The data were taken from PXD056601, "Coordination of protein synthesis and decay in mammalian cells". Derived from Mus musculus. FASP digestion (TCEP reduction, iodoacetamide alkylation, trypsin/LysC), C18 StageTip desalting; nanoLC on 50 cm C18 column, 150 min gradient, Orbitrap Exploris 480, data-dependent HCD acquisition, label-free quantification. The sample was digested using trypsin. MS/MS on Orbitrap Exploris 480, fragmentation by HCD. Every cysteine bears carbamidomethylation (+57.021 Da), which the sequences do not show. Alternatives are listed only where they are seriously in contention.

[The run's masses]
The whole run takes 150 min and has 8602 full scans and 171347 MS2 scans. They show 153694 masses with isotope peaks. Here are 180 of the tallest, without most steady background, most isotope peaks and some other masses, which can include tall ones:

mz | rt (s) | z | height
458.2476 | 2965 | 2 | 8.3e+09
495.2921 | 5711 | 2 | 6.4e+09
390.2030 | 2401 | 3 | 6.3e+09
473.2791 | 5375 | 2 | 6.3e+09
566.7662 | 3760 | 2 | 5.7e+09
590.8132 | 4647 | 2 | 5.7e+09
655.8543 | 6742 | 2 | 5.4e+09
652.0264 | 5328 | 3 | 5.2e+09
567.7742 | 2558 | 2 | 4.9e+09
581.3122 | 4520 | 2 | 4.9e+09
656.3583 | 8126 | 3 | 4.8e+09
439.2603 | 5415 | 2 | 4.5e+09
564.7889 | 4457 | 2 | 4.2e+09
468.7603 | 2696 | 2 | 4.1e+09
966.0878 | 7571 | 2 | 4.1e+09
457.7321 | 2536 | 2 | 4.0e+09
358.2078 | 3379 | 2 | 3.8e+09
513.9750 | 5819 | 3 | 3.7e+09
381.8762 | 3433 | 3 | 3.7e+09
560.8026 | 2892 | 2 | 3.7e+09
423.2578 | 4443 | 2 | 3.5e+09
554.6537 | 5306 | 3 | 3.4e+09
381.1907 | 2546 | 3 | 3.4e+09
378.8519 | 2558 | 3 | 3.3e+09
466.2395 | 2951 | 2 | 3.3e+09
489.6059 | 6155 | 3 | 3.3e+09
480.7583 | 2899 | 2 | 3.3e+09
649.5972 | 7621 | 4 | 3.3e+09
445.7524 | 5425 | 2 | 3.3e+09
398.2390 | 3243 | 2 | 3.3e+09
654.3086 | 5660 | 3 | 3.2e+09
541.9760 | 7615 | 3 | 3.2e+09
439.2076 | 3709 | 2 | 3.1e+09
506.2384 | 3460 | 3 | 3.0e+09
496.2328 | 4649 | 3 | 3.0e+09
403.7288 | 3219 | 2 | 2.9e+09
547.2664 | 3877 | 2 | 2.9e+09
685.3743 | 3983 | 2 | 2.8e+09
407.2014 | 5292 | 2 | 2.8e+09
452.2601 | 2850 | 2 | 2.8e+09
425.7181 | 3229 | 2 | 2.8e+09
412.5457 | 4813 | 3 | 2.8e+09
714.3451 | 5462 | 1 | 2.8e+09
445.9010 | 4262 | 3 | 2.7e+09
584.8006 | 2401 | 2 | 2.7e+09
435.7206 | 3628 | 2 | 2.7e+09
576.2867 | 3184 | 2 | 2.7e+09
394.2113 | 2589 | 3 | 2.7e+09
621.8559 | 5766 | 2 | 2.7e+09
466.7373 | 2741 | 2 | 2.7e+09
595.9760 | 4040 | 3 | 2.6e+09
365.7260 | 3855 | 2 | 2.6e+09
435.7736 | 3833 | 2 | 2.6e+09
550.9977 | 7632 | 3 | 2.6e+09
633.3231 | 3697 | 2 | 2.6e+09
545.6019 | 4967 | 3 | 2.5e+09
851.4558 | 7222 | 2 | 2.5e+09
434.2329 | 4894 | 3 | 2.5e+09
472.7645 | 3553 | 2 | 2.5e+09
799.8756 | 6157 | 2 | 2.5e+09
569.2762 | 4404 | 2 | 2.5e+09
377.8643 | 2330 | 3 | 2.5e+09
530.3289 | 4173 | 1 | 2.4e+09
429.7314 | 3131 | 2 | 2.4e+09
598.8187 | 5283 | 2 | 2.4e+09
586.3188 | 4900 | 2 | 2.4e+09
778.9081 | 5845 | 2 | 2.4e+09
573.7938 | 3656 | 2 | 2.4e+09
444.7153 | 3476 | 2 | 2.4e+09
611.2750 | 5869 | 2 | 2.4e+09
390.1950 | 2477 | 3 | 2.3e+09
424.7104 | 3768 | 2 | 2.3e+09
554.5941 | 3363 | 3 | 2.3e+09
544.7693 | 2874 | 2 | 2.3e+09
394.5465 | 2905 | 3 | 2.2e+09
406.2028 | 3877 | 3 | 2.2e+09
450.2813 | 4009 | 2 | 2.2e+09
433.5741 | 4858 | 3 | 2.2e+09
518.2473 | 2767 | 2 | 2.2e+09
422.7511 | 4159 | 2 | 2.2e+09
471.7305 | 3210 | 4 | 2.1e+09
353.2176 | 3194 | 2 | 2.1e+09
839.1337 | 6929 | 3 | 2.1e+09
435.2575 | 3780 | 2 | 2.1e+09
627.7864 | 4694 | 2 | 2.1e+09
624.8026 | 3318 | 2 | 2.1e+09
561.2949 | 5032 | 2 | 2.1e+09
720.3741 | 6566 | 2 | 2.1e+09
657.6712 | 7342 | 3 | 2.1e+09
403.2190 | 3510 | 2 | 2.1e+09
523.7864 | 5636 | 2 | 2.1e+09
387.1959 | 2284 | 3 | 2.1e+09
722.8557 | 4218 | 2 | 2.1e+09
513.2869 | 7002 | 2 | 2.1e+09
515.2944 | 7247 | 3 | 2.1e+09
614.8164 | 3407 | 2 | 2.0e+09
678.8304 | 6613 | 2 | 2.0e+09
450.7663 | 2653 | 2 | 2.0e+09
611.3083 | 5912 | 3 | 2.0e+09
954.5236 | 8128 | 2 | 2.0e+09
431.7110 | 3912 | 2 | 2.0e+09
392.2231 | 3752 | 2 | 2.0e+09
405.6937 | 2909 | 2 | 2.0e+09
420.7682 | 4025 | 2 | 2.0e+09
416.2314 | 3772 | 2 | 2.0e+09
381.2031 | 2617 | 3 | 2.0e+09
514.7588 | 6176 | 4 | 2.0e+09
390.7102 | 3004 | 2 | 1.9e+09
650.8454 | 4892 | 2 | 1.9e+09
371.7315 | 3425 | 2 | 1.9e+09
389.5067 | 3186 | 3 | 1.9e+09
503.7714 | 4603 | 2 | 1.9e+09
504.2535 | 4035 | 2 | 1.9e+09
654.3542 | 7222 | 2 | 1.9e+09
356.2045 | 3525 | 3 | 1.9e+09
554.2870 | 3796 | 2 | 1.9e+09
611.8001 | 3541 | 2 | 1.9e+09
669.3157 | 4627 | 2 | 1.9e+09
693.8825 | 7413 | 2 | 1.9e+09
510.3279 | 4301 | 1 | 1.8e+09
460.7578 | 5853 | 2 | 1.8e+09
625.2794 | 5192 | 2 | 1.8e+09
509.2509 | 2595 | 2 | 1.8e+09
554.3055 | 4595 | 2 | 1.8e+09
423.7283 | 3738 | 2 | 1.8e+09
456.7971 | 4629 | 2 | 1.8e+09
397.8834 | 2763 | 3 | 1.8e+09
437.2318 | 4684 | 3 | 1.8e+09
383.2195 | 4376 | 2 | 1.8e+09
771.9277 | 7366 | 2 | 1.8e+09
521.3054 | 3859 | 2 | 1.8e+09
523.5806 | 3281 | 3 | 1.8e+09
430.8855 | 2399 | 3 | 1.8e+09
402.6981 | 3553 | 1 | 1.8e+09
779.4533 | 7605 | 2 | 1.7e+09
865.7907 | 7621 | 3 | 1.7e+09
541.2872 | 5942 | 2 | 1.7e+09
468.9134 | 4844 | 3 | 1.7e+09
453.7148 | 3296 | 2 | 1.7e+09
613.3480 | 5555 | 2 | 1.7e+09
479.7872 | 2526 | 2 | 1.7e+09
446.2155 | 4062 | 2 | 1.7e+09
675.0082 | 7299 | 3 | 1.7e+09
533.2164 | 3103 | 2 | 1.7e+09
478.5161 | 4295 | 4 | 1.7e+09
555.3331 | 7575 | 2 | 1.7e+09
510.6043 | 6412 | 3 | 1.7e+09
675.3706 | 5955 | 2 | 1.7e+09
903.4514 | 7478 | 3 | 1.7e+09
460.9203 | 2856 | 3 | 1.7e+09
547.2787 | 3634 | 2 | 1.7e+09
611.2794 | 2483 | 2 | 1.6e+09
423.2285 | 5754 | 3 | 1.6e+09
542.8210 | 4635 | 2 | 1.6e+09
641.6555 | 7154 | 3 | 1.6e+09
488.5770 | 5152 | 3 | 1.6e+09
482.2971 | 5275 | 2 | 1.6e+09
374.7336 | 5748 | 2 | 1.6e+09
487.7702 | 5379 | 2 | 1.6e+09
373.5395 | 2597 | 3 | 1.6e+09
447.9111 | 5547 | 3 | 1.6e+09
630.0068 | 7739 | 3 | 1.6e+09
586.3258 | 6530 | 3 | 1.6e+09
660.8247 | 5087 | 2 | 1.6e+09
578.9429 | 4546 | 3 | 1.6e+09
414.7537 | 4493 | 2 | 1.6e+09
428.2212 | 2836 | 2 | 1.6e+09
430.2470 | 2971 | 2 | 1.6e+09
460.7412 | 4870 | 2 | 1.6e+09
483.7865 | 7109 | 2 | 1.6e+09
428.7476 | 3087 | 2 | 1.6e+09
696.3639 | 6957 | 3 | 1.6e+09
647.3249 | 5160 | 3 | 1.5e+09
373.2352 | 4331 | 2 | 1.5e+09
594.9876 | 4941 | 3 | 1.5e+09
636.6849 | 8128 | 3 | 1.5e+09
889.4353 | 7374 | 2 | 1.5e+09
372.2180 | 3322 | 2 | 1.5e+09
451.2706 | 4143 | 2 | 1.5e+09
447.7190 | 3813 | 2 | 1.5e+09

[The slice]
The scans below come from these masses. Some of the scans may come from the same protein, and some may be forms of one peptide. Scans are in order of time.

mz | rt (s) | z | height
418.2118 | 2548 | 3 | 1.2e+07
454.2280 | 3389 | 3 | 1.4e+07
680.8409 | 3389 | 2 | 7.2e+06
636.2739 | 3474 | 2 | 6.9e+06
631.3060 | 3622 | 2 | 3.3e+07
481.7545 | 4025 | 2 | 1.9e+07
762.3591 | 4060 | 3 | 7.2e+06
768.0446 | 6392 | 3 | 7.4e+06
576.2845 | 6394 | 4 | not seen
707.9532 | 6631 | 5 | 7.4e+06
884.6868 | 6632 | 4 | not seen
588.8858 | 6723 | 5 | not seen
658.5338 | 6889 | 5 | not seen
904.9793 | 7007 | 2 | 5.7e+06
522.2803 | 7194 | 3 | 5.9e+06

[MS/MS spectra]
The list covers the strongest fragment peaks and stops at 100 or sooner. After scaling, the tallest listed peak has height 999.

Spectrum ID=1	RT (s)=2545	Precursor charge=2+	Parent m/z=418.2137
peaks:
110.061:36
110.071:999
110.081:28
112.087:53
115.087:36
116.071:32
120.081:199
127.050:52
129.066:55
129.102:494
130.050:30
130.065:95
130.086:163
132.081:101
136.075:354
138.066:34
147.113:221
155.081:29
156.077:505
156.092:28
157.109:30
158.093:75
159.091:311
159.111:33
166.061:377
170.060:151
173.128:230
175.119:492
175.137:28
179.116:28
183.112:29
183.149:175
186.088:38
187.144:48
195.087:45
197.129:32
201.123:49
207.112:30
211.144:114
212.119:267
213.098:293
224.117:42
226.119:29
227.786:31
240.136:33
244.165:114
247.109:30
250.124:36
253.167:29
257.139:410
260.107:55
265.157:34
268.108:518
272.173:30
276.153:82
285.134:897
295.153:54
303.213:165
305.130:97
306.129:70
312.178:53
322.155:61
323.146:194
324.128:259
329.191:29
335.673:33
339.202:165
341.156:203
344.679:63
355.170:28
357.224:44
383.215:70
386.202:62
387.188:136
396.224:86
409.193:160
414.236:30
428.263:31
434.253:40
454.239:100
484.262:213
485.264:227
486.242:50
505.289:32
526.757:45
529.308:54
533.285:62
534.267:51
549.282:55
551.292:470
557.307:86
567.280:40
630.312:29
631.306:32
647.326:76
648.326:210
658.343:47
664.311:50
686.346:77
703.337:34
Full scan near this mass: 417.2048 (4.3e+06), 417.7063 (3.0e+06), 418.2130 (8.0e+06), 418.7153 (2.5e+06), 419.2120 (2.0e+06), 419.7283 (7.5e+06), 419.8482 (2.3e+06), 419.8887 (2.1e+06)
Peak assignments: 156.08: y1+, 213.10: y2+, 341.16: y3+, 454.24: y4+, 551.29: y5+, 276.15: y5++, 344.68: y6++, 285.13: b2+, 138.07: y1-H2O+, 195.09: y2-H2O+, 323.15: y3-H2O+, 324.13: y3-NH3+, 534.27: y5-NH3+, 257.14: a2+, 339.20: int. PIQ, 396.22: int. PIQG, 110.07: immonium H, 120.08: immonium F
Putative IDs: {"FHPIQGH": 0.99}
Protein: Heterogeneous nuclear ribonucleoprotein A0 (Hnrnpa0, Q9CX86)

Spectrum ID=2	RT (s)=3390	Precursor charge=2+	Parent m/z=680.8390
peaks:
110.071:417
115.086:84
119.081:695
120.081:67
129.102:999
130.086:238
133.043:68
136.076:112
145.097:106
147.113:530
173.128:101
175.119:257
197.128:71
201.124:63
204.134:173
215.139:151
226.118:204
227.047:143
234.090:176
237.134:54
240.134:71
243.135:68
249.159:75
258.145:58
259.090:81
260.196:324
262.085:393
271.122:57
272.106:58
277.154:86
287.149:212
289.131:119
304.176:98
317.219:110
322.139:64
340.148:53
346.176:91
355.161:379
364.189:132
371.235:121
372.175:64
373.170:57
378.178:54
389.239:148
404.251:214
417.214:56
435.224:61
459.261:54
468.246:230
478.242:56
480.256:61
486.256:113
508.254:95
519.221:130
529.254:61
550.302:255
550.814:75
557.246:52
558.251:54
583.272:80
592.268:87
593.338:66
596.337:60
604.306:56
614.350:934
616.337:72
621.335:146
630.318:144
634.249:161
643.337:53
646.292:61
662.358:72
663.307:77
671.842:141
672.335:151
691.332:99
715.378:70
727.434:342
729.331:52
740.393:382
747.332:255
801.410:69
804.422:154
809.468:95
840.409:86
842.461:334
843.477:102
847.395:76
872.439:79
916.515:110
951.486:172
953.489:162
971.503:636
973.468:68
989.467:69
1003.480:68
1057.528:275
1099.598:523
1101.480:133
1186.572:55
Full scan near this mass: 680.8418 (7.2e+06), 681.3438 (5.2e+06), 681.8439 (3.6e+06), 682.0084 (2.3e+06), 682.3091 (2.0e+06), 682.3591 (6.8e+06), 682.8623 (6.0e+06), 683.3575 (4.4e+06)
Peak assignments: 147.11: y1+, 260.20: y2+, 389.24: y3+, 614.35: y5+, 727.43: y6+, 842.46: y7+, 971.50: y8+, 486.26: y8++, 1099.60: y9+, 550.30: y9++, 630.32: y10++, 262.09: b2+, 519.22: b4+, 634.25: b5+, 747.33: b6+, 1101.48: b9+, 129.10: y1-H2O+, 130.09: y1-NH3+, 596.34: y5-H2O+, 953.49: y8-H2O+, 234.09: a2+, 671.84: precursor-H2O++, 672.34: precursor-NH3++, 215.14: int. EL-CO, 226.12: int. PQ, 240.13: int. KE-H2O, 243.14: int. EL, 258.15: int. KE, 289.13: int. CK, 355.16: int. PQE, 373.17: int. KED, 468.25: int. LPQE, 133.04: immonium C(cam)
Putative IDs: {"TCKEDLPQELK": 0.99}
Protein: Tyrosine-protein kinase Fer (Fer, P70451)

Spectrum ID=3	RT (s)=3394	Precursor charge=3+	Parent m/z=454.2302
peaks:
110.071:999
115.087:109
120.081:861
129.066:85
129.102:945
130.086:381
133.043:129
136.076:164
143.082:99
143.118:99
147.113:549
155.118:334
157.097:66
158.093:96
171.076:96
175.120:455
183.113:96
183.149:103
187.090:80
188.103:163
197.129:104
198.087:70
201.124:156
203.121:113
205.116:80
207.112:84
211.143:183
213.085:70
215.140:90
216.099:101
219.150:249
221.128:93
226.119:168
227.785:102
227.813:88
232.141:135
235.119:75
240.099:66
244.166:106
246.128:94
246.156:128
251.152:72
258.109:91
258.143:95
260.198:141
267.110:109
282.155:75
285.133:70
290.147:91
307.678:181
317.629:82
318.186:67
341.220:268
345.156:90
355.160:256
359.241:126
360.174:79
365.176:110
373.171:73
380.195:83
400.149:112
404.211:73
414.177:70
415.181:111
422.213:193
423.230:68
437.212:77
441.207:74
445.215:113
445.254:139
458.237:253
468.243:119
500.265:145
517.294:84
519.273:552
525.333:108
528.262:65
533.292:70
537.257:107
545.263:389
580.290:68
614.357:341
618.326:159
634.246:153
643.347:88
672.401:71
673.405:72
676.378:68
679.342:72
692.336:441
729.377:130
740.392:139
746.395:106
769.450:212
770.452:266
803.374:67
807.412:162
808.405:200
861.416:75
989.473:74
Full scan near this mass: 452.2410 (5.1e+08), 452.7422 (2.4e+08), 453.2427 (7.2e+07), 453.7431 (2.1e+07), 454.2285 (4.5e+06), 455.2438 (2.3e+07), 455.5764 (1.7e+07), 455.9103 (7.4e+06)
The same neutral mass as scan 2, at another charge and at about the same time. The peaks in common include scan 2's b5+, y1+, y2+ and y5+.
Peak assignments: 147.11: y1+, 260.20: y2+, 517.29: y4+, 614.36: y5+, 307.68: y5++, 634.25: b5+, 317.63: b5++, 129.10: y1-H2O+, 130.09: y1-NH3+, 500.27: y4-NH3+, 414.18: b7-NH3++, 133.04: immonium C(cam)
Putative IDs: {"TCKEDLPQELK": 0.90}
Protein: Tyrosine-protein kinase Fer (Fer, P70451)

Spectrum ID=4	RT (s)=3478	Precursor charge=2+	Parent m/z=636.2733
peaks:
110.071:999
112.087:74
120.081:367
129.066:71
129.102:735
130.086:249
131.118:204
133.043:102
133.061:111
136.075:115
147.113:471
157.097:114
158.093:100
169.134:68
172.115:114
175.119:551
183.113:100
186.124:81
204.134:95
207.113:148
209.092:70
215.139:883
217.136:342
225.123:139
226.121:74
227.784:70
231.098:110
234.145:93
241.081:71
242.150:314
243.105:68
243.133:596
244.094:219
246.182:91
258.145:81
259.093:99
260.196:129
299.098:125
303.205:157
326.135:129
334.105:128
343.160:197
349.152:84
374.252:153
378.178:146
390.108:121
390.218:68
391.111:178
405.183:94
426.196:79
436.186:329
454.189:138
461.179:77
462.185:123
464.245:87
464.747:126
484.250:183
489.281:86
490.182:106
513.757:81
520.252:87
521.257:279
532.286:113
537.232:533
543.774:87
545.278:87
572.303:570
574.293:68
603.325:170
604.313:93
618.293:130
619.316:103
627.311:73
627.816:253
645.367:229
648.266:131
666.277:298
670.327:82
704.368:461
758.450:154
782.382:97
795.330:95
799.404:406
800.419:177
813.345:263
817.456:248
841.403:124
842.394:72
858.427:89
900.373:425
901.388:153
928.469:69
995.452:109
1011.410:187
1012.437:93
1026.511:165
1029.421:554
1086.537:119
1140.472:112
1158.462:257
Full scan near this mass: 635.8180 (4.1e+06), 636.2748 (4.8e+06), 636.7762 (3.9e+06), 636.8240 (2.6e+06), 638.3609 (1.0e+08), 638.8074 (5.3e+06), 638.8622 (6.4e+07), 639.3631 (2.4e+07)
Peak assignments: 147.11: y1+, 436.19: y3+, 537.23: y4+, 666.28: y5+, 813.35: y6+, 900.37: y7+, 1029.42: y8+, 1158.46: y9+, 243.13: b2+, 129.10: y1-H2O+, 130.09: y1-NH3+, 258.15: y2-H2O+, 648.27: y5-H2O+, 795.33: y6-H2O+, 1011.41: y8-H2O+, 225.12: b2-H2O+, 215.14: a2+, 120.08: immonium F, 133.04: immonium C(cam)
Putative IDs: {"IEESFETCEK": 0.99}
Protein: Tyrosine-protein kinase Fer (Fer, P70451)

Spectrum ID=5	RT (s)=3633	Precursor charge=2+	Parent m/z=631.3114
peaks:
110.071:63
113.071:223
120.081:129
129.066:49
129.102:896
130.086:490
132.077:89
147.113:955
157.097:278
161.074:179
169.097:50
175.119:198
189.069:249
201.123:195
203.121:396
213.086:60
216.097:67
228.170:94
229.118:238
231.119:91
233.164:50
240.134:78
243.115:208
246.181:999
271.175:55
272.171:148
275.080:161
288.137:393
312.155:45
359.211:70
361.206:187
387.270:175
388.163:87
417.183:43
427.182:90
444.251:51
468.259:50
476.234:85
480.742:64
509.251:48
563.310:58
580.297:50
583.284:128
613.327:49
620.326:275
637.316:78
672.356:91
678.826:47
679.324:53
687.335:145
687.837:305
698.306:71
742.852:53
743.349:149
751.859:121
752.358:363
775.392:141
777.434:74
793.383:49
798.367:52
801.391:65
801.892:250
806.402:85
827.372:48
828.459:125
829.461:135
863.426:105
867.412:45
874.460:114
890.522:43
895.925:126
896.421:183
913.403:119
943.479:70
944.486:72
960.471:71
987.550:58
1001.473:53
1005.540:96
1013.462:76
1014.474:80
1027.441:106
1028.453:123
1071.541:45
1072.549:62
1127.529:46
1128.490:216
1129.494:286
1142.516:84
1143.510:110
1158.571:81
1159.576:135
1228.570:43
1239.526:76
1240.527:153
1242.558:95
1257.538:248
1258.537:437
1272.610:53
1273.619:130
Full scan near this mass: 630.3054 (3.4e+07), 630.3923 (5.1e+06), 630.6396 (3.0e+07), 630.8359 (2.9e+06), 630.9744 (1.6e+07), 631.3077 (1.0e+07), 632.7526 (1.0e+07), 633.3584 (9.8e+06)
Peak assignments: 147.11: y1+, 775.39: y7+, 874.46: y8+, 987.55: y9+, 275.08: b2+, 388.16: b3+, 129.10: y1-H2O+, 130.09: y1-NH3+
Putative IDs: {"NCLVGENNTLK": 0.90}
Protein: Tyrosine-protein kinase Fer (Fer, P70451)
Probably co-isolated: VGMVETNSQDRPVDDVK, 3+, precursor 630.31. Ions: 157.10: b2+, 246.18: y2+, 288.14: b3+, 361.21: y3+, 476.23: y4+, 672.36: y6+, 828.46: y7+, 943.48: y8+, 1071.54: y9+, 1158.57: y10+, 1272.61: y11+

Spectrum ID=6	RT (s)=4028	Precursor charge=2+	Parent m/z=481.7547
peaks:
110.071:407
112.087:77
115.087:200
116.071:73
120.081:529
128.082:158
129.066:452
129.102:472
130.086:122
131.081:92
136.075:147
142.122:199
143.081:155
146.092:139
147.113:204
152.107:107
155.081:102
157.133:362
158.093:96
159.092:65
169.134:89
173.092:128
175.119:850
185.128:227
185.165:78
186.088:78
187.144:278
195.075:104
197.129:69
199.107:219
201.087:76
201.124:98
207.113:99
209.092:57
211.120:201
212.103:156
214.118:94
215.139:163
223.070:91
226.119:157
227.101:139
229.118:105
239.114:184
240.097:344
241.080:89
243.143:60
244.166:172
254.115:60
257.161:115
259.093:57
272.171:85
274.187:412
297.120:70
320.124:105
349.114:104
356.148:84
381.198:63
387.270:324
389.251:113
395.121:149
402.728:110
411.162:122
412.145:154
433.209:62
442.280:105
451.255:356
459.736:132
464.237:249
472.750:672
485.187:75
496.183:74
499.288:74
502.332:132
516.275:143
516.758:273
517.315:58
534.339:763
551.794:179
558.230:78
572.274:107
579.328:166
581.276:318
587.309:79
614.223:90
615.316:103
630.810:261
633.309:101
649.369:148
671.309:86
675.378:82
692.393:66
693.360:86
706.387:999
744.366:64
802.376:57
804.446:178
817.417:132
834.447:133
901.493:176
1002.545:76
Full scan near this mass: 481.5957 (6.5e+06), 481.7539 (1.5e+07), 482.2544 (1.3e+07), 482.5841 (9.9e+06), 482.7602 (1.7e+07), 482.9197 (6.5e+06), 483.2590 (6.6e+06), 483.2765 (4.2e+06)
Peak assignments: 175.12: y1+, 274.19: y2+, 387.27: y3+, 534.34: y4+, 649.37: y5+, 706.39: y6+, 834.45: y7+, 158.09: y1-NH3+, 257.16: y2-NH3+, 517.32: y4-NH3+, 817.42: y7-NH3+, 239.11: b2-H2O+, 240.10: b2-NH3+, 297.12: b3-NH3+, 411.16: b4-H2O+, 412.15: b4-NH3+, 558.23: b5-H2O+, 671.31: b6-H2O+, 472.75: precursor-H2O++, 320.12: int. GDF, 433.21: int. GDFL, 112.09: immonium R-NH3, 120.08: immonium F
Putative IDs: {"QQGDFLVR": 0.99}
Protein: Tyrosine-protein kinase Fer (Fer, P70451)

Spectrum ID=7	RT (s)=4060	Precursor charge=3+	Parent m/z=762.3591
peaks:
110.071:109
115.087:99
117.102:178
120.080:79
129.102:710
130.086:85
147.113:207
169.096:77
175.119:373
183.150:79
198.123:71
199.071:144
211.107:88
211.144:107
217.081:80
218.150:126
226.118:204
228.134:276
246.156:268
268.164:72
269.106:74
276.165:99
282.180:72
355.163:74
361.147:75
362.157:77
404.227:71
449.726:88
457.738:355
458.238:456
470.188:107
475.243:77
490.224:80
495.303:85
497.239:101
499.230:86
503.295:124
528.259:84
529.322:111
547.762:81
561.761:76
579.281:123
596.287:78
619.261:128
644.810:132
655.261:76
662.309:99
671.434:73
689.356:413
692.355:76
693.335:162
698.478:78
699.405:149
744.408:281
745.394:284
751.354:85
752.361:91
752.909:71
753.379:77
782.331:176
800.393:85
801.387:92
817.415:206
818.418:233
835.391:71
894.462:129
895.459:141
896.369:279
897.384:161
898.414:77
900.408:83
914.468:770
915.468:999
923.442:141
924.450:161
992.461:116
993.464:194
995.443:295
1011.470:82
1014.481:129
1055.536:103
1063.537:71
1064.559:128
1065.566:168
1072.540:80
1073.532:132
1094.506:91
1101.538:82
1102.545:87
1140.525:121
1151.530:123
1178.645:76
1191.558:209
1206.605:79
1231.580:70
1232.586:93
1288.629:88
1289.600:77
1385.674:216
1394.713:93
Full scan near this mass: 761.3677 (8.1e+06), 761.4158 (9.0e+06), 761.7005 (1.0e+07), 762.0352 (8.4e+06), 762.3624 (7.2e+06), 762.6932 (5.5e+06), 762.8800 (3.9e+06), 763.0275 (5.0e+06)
Peak assignments: 175.12: y1+, 246.16: y2+, 490.22: y4+, 619.26: y5+, 782.33: y6+, 896.37: y7+, 995.44: y8+, 1288.63: y11+, 644.81: y11++, 1385.67: y12+, 693.34: y12++, 228.13: b2+, 900.41: b8+, 499.23: b9++, 1094.51: b10+, 547.76: b10++, 1191.56: b11+, 596.29: b11++, 752.36: b14++, 898.41: b16++, 211.11: b2-NH3+, 1011.47: b18-H2O++
Putative IDs: {"VQENDGKEPPPVVNYEEDAR": 0.99}
Protein: Tyrosine-protein kinase Fer (Fer, P70451)
Probably co-isolated: LPAPQEDTASEAGTPQGEVQTR, 3+, precursor 761.37. Ions: 211.14: b2+, 276.17: y2+, 282.18: b3+, 404.23: y3+, 503.30: y4+, 689.36: y6+, 817.42: y7+, 914.47: y8+, 923.44: b9+, 1072.54: y10+

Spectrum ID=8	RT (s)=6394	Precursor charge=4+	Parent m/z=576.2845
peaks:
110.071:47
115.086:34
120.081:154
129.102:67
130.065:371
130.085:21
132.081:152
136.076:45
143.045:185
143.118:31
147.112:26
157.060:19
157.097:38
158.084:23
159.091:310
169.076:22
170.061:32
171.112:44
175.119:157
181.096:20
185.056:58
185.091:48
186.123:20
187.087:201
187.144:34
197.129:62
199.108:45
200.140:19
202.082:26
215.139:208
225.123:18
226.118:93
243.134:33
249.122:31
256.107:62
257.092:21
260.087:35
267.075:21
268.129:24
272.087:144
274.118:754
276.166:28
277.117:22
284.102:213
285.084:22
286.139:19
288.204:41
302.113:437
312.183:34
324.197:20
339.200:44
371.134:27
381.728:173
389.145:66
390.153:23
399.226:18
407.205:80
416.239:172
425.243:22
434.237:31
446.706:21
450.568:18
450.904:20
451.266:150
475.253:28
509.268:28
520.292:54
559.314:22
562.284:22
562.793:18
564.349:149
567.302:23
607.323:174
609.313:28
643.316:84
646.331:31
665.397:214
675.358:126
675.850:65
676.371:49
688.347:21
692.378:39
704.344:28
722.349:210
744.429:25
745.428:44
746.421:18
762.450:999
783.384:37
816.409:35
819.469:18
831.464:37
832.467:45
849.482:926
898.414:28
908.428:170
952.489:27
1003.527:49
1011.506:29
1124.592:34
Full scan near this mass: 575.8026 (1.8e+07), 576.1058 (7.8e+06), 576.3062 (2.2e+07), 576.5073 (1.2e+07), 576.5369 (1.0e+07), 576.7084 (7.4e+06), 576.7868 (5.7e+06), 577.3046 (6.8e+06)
Peak assignments: 147.11: y1+, 509.27: y4+, 646.33: y5+, 783.38: y6+, 898.41: y7+, 1011.51: y8+, 1124.59: y9+, 562.79: y9++, 675.36: y11++, 450.57: y11+++, 277.12: b2+, 129.10: y1-H2O+, 130.09: y1-NH3+, 249.12: a2+, 110.07: immonium H, 120.08: immonium F, 450.90: y11+++ 13C
Putative IDs: {"FEGTGFSNIPQLIDHHFNTK": 0.90}
Protein: Tyrosine-protein kinase Fer (Fer, P70451)
Probably co-isolated: GIDIHGVPYVINVTLPDEKQNYVHR, 5+, precursor 576.11. Ions: 171.11: b2+, 175.12: y1+, 286.14: b3+, 688.35: y5+, 816.41: y6+, 952.49: b9+

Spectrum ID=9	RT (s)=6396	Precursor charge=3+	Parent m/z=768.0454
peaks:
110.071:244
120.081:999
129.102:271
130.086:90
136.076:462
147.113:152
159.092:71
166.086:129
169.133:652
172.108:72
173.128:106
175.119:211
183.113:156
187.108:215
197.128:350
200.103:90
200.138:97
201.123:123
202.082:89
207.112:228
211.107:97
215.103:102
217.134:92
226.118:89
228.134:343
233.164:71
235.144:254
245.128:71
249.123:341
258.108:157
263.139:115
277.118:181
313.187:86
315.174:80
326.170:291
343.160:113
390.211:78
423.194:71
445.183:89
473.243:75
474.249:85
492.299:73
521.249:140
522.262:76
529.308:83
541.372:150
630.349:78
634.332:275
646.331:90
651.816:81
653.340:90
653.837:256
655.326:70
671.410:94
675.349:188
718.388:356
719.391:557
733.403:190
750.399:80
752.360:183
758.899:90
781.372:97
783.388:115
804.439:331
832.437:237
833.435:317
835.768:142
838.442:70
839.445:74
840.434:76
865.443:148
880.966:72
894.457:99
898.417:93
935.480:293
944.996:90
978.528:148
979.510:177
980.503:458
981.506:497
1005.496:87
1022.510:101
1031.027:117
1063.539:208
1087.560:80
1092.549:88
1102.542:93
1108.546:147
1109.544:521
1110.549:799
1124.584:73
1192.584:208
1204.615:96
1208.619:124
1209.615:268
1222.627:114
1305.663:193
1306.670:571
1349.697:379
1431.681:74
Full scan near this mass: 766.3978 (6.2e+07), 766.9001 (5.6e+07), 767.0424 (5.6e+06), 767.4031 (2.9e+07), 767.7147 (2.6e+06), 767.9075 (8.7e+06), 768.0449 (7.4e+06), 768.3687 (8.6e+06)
The same neutral mass as scan 8, in a different charge state and at about the same time. Shared peaks include that scan's b2+, y1+, y5+, y6+, y7+, y9+ and y11++.
Peak assignments: 147.11: y1+, 646.33: y5+, 783.39: y6+, 898.42: y7+, 1124.58: y9+, 1349.70: y11+, 675.35: y11++, 832.44: y14++, 277.12: b2+, 129.10: y1-H2O+, 130.09: y1-NH3+, 249.12: a2+, 110.07: immonium H, 120.08: immonium F
Putative IDs: {"FEGTGFSNIPQLIDHHFNTK": 0.90}
Protein: Tyrosine-protein kinase Fer (Fer, P70451)

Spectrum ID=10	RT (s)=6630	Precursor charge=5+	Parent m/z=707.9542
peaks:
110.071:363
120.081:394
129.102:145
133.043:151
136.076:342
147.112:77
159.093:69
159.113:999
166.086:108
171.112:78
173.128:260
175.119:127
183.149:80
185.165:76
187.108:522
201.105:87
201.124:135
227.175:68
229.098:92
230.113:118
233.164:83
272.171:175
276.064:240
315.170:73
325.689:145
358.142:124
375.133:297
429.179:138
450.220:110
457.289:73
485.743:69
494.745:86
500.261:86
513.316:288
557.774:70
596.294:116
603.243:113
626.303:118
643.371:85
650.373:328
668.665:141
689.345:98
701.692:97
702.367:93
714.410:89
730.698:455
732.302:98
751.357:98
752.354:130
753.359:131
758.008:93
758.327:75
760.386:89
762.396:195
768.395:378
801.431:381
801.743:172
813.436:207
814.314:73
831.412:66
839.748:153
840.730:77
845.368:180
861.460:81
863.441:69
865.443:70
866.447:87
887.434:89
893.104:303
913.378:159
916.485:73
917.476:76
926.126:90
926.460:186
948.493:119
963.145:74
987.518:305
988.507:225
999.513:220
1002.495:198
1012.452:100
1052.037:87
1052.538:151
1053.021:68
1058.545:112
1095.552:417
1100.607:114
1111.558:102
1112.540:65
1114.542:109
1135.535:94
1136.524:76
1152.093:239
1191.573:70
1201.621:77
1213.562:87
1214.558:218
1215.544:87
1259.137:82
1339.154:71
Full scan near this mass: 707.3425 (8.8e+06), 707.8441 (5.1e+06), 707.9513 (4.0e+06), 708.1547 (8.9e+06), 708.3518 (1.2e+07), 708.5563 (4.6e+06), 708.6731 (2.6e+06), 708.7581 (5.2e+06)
Peak assignments: 175.12: y1+, 272.17: y2+, 513.32: y5+, 650.37: y6+, 325.69: y6++, 813.44: y7+, 999.51: y8+, 500.26: y8++, 1114.54: y9+, 557.77: y9++, 626.30: y10++, 831.41: y14++, 1002.50: y17++, 668.67: y17+++, 1052.04: y18++, 701.69: y18+++, 1095.55: y19++, 730.70: y19+++, 1152.09: y20++, 768.40: y20+++, 1201.62: y21++, 1259.14: y22++, 1339.15: y23++, 893.10: y23+++, 926.13: y24+++, 187.11: b2+, 760.39: b8+, 159.11: a2+, 171.11: int. LG, 173.13: int. IS-CO, 201.12: int. IS, 230.11: int. TQ, 276.06: int. CD, 375.13: int. VCD, 110.07: immonium H, 133.04: immonium C(cam), 136.08: immonium Y, 159.09: immonium W, 926.46: y24+++ 13C, 1052.54: y18++ 13C
Putative IDs: {"SVLGSSTQVCDVISVGERPLAEHDWYHGAIPR": 0.99}
Protein: Tyrosine-protein kinase Fer (Fer, P70451)

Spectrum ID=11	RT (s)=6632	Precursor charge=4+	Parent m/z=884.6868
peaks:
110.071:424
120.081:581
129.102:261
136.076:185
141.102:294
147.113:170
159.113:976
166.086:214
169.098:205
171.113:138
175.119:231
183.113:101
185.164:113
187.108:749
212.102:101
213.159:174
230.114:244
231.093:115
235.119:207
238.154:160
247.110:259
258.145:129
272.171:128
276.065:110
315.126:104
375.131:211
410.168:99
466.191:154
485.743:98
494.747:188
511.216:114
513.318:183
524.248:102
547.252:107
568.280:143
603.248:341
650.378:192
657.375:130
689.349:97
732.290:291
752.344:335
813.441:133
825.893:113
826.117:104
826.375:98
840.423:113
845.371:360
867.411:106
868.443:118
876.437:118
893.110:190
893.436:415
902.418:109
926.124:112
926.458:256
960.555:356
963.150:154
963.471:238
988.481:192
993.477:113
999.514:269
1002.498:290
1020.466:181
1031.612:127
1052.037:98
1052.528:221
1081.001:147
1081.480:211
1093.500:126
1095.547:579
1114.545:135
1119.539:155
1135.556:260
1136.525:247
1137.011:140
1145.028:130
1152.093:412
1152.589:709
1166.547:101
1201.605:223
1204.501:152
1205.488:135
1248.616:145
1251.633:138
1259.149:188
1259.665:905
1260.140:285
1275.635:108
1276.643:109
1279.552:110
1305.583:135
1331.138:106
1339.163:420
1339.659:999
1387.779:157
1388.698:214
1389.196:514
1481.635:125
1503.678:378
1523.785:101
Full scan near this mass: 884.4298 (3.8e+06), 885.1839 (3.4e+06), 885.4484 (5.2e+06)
Same neutral mass as scan 10, in a different charge state and at about the same time. The peaks in common include scan 10's y18++, y19++, y20++, y21++, y22++, y23++, y23+++ and y24+++.
Peak assignments: 175.12: y1+, 272.17: y2+, 513.32: y5+, 650.38: y6+, 813.44: y7+, 999.51: y8+, 1114.55: y9+, 1002.50: y17++, 1052.04: y18++, 1095.55: y19++, 1152.09: y20++, 1201.61: y21++, 1259.15: y22++, 1339.16: y23++, 893.11: y23+++, 1388.70: y24++, 926.12: y24+++, 187.11: b2+, 993.48: y17-H2O++, 169.10: b2-H2O+, 1503.68: b27-NH3++, 159.11: a2+, 258.15: int. LGS, 110.07: immonium H, 136.08: immonium Y, 926.46: y24+++ 13C, 1152.59: y20++ 13C, 1339.66: y23++ 13C, 1389.20: y24++ 13C
Putative IDs: {"SVLGSSTQVCDVISVGERPLAEHDWYHGAIPR": 0.99}
Protein: Tyrosine-protein kinase Fer (Fer, P70451)

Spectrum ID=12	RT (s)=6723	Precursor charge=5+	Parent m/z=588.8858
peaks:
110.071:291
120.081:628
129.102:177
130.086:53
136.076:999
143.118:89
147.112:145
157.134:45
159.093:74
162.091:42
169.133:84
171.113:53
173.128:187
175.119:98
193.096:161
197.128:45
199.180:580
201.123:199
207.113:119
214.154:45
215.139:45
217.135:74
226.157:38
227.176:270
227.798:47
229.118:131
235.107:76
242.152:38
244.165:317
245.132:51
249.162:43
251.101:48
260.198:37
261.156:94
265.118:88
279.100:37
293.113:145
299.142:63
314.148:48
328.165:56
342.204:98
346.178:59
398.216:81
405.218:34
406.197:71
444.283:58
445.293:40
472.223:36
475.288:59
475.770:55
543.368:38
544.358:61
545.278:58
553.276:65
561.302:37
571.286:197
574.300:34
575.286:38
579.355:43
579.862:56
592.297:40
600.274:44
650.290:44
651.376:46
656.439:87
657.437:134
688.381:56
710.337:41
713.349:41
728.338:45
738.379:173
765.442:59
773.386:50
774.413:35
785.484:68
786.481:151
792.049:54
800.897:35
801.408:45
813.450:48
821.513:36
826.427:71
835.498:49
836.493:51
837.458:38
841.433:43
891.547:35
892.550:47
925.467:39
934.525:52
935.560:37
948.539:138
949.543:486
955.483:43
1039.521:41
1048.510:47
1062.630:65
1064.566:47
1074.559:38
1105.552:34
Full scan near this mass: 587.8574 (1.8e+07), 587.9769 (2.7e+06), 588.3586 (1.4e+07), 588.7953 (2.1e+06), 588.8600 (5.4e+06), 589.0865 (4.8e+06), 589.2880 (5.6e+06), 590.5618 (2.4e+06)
Peak assignments: 147.11: y1+, 261.16: y2+, 398.22: y3+, 545.28: y4+, 773.39: y6+, 1074.56: y9+, 1105.55: y18++, 235.11: b2+, 405.22: b4+, 129.10: y1-H2O+, 130.09: y1-NH3+, 955.48: y8-H2O+, 925.47: y15-NH3++, 1039.52: y17-NH3++, 207.11: a2+, 342.20: int. LDL, 110.07: immonium H, 120.08: immonium F, 136.08: immonium Y
Putative IDs: {"FSLGYYDLDLRPCHETTVDIFHNK": 0.90}
Protein: MIT domain-containing protein 1 (Mitd1, Q8VDV8)

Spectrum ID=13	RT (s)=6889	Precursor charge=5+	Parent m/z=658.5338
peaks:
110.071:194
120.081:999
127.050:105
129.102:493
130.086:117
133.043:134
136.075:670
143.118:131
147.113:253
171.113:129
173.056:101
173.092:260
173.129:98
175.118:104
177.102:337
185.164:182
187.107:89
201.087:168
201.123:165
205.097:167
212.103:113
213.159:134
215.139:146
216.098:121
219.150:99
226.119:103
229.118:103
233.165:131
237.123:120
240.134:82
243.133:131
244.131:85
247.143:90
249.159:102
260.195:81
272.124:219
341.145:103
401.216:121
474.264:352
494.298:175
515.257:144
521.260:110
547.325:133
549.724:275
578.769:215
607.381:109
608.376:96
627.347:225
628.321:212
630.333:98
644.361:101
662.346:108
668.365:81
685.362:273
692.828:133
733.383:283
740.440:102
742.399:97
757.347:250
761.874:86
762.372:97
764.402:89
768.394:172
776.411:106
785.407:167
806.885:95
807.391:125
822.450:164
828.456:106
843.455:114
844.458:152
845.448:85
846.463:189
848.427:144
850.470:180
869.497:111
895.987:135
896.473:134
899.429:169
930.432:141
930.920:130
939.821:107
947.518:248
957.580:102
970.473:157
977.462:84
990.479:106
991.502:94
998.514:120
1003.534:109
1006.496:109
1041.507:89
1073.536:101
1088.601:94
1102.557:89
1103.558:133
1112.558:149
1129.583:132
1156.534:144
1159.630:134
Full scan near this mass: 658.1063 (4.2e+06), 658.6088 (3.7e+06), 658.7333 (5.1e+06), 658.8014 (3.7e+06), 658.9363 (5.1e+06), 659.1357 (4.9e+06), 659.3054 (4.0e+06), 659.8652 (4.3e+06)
Peak assignments: 147.11: y1+, 547.33: y5+, 662.35: y6+, 733.38: y7+, 846.46: y8+, 1088.60: y10+, 1159.63: y11+, 644.36: y12++, 822.45: y16++, 895.99: y17++, 1003.53: y19++, 939.82: y26+++, 1006.50: y28+++, 173.06: b2+, 272.12: b3+, 757.35: b8+, 129.10: y1-H2O+, 130.09: y1-NH3+, 187.11: y2-NH3+, 401.22: y4-H2O+, 828.46: y8-H2O+, 1156.53: b22-H2O++, 244.13: a3+, 110.07: immonium H, 120.08: immonium F
Putative IDs: {"GDVAEGDLIEHFSQFGAVEKAEIIADKQSGK": 0.99}
Protein: Heterogeneous nuclear ribonucleoprotein A0 (Hnrnpa0, Q9CX86)

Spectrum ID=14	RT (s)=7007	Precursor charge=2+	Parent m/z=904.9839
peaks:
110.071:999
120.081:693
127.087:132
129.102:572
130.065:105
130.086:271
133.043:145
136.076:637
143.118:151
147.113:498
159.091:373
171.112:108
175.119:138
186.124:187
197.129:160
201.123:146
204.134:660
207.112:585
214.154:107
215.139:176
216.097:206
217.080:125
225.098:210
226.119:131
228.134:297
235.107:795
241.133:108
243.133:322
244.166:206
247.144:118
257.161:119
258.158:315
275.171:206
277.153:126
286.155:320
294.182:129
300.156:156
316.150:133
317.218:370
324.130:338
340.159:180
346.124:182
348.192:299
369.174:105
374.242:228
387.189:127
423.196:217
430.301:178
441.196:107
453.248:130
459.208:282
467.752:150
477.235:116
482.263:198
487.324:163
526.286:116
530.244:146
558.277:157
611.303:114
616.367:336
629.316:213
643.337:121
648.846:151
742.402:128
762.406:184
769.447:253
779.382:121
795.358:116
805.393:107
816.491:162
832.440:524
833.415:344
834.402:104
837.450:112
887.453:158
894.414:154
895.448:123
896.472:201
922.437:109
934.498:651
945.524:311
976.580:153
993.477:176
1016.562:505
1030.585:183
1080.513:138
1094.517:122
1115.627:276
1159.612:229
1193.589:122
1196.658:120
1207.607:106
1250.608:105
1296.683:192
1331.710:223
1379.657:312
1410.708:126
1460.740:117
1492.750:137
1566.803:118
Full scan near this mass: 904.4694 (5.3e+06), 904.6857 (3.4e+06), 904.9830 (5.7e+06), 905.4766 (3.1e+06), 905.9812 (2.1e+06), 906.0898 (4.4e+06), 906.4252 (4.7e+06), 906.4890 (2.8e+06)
Peak assignments: 147.11: y1+, 204.13: y2+, 317.22: y3+, 430.30: y4+, 616.37: y6+, 816.49: y8+, 1030.59: y10+, 1159.61: y11+, 1296.68: y12+, 648.85: y12++, 1410.71: y13+, 762.41: y14++, 286.16: b2+, 779.38: b6+, 894.41: b7+, 993.48: b8+, 1080.51: b9+, 1193.59: b10+, 1250.61: b11+, 1379.66: b12+, 1492.75: b13+, 129.10: y1-H2O+, 130.09: y1-NH3+, 186.12: y2-H2O+, 258.16: a2+, 896.47: precursor-NH3++, 300.16: int. LGE, 387.19: int. SLGE, 110.07: immonium H, 159.09: immonium W
Putative IDs: {"WVLNHEDVSLGELLGK": 0.99}
Protein: Tyrosine-protein kinase Fer (Fer, P70451)

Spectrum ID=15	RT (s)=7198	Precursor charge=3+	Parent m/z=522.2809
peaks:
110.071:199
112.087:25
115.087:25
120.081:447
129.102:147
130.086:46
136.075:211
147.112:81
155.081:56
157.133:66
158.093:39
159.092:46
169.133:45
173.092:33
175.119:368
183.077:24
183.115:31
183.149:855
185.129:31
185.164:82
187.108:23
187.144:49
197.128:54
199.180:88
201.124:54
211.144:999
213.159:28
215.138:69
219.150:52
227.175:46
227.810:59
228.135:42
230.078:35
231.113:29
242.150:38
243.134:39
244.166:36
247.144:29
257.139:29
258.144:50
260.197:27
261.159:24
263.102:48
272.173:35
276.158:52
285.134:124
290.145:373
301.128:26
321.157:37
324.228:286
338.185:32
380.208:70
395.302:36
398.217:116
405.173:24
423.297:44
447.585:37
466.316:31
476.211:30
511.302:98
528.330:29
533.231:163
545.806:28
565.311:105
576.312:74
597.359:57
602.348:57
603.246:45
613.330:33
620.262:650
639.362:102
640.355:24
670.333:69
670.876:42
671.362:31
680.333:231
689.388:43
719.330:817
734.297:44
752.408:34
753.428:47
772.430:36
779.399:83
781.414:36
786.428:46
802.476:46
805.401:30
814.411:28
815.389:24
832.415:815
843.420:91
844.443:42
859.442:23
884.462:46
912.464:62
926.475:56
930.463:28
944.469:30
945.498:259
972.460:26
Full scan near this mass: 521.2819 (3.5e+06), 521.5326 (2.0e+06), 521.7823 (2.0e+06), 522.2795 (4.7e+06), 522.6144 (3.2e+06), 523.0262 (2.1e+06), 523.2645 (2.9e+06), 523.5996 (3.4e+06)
Peak assignments: 175.12: y1+, 338.19: y2+, 565.31: y4+, 680.33: y5+, 779.40: y6+, 926.48: y7+, 285.13: b2+, 398.22: b3+, 511.30: b4+, 639.36: b5+, 786.43: b6+, 158.09: y1-NH3+, 321.16: y2-NH3+, 380.21: b3-H2O+, 257.14: a2+, 476.21: int. FVDN, 110.07: immonium H, 112.09: immonium R-NH3, 120.08: immonium F, 136.08: immonium Y
Putative IDs: {"HFIIQFVDNLYR": 0.99}
Protein: Tyrosine-protein kinase Fer (Fer, P70451)

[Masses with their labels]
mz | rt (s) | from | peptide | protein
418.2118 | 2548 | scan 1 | FHPIQGH | Hnrnpa0
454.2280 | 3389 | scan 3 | TCKEDLPQELK | Fer
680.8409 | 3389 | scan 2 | TCKEDLPQELK | Fer
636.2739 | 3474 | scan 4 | IEESFETCEK | Fer
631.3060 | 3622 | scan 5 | NCLVGENNTLK | Fer
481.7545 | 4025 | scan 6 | QQGDFLVR | Fer
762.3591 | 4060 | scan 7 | VQENDGKEPPPVVNYEEDAR | Fer
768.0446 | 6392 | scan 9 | FEGTGFSNIPQLIDHHFNTK | Fer
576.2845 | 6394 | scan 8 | FEGTGFSNIPQLIDHHFNTK | Fer
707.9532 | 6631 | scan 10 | SVLGSSTQVCDVISVGERPLAEHDWYHGAIPR | Fer
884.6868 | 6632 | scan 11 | SVLGSSTQVCDVISVGERPLAEHDWYHGAIPR | Fer
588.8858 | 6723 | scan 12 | FSLGYYDLDLRPCHETTVDIFHNK | Mitd1
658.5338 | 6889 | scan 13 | GDVAEGDLIEHFSQFGAVEKAEIIADKQSGK | Hnrnpa0
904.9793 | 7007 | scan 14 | WVLNHEDVSLGELLGK | Fer
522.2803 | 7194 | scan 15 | HFIIQFVDNLYR | Fer

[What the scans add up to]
- Scans 1 and 13: 2 peptides of Heterogeneous nuclear ribonucleoprotein A0 (Hnrnpa0, Q9CX86). These scans cover residues 107-137 and 160-166 of its 305 residues.
- Scans 2, 3, 4, 5, 6, 7, 8, 9, 10, 11, 14 and 15: 9 peptides of Tyrosine-protein kinase Fer (Fer, P70451). These scans cover residues 337-346, 388-407, 437-468, 477-484, 505-536, 557-572, 593-603 and 690-700 of its 823 residues.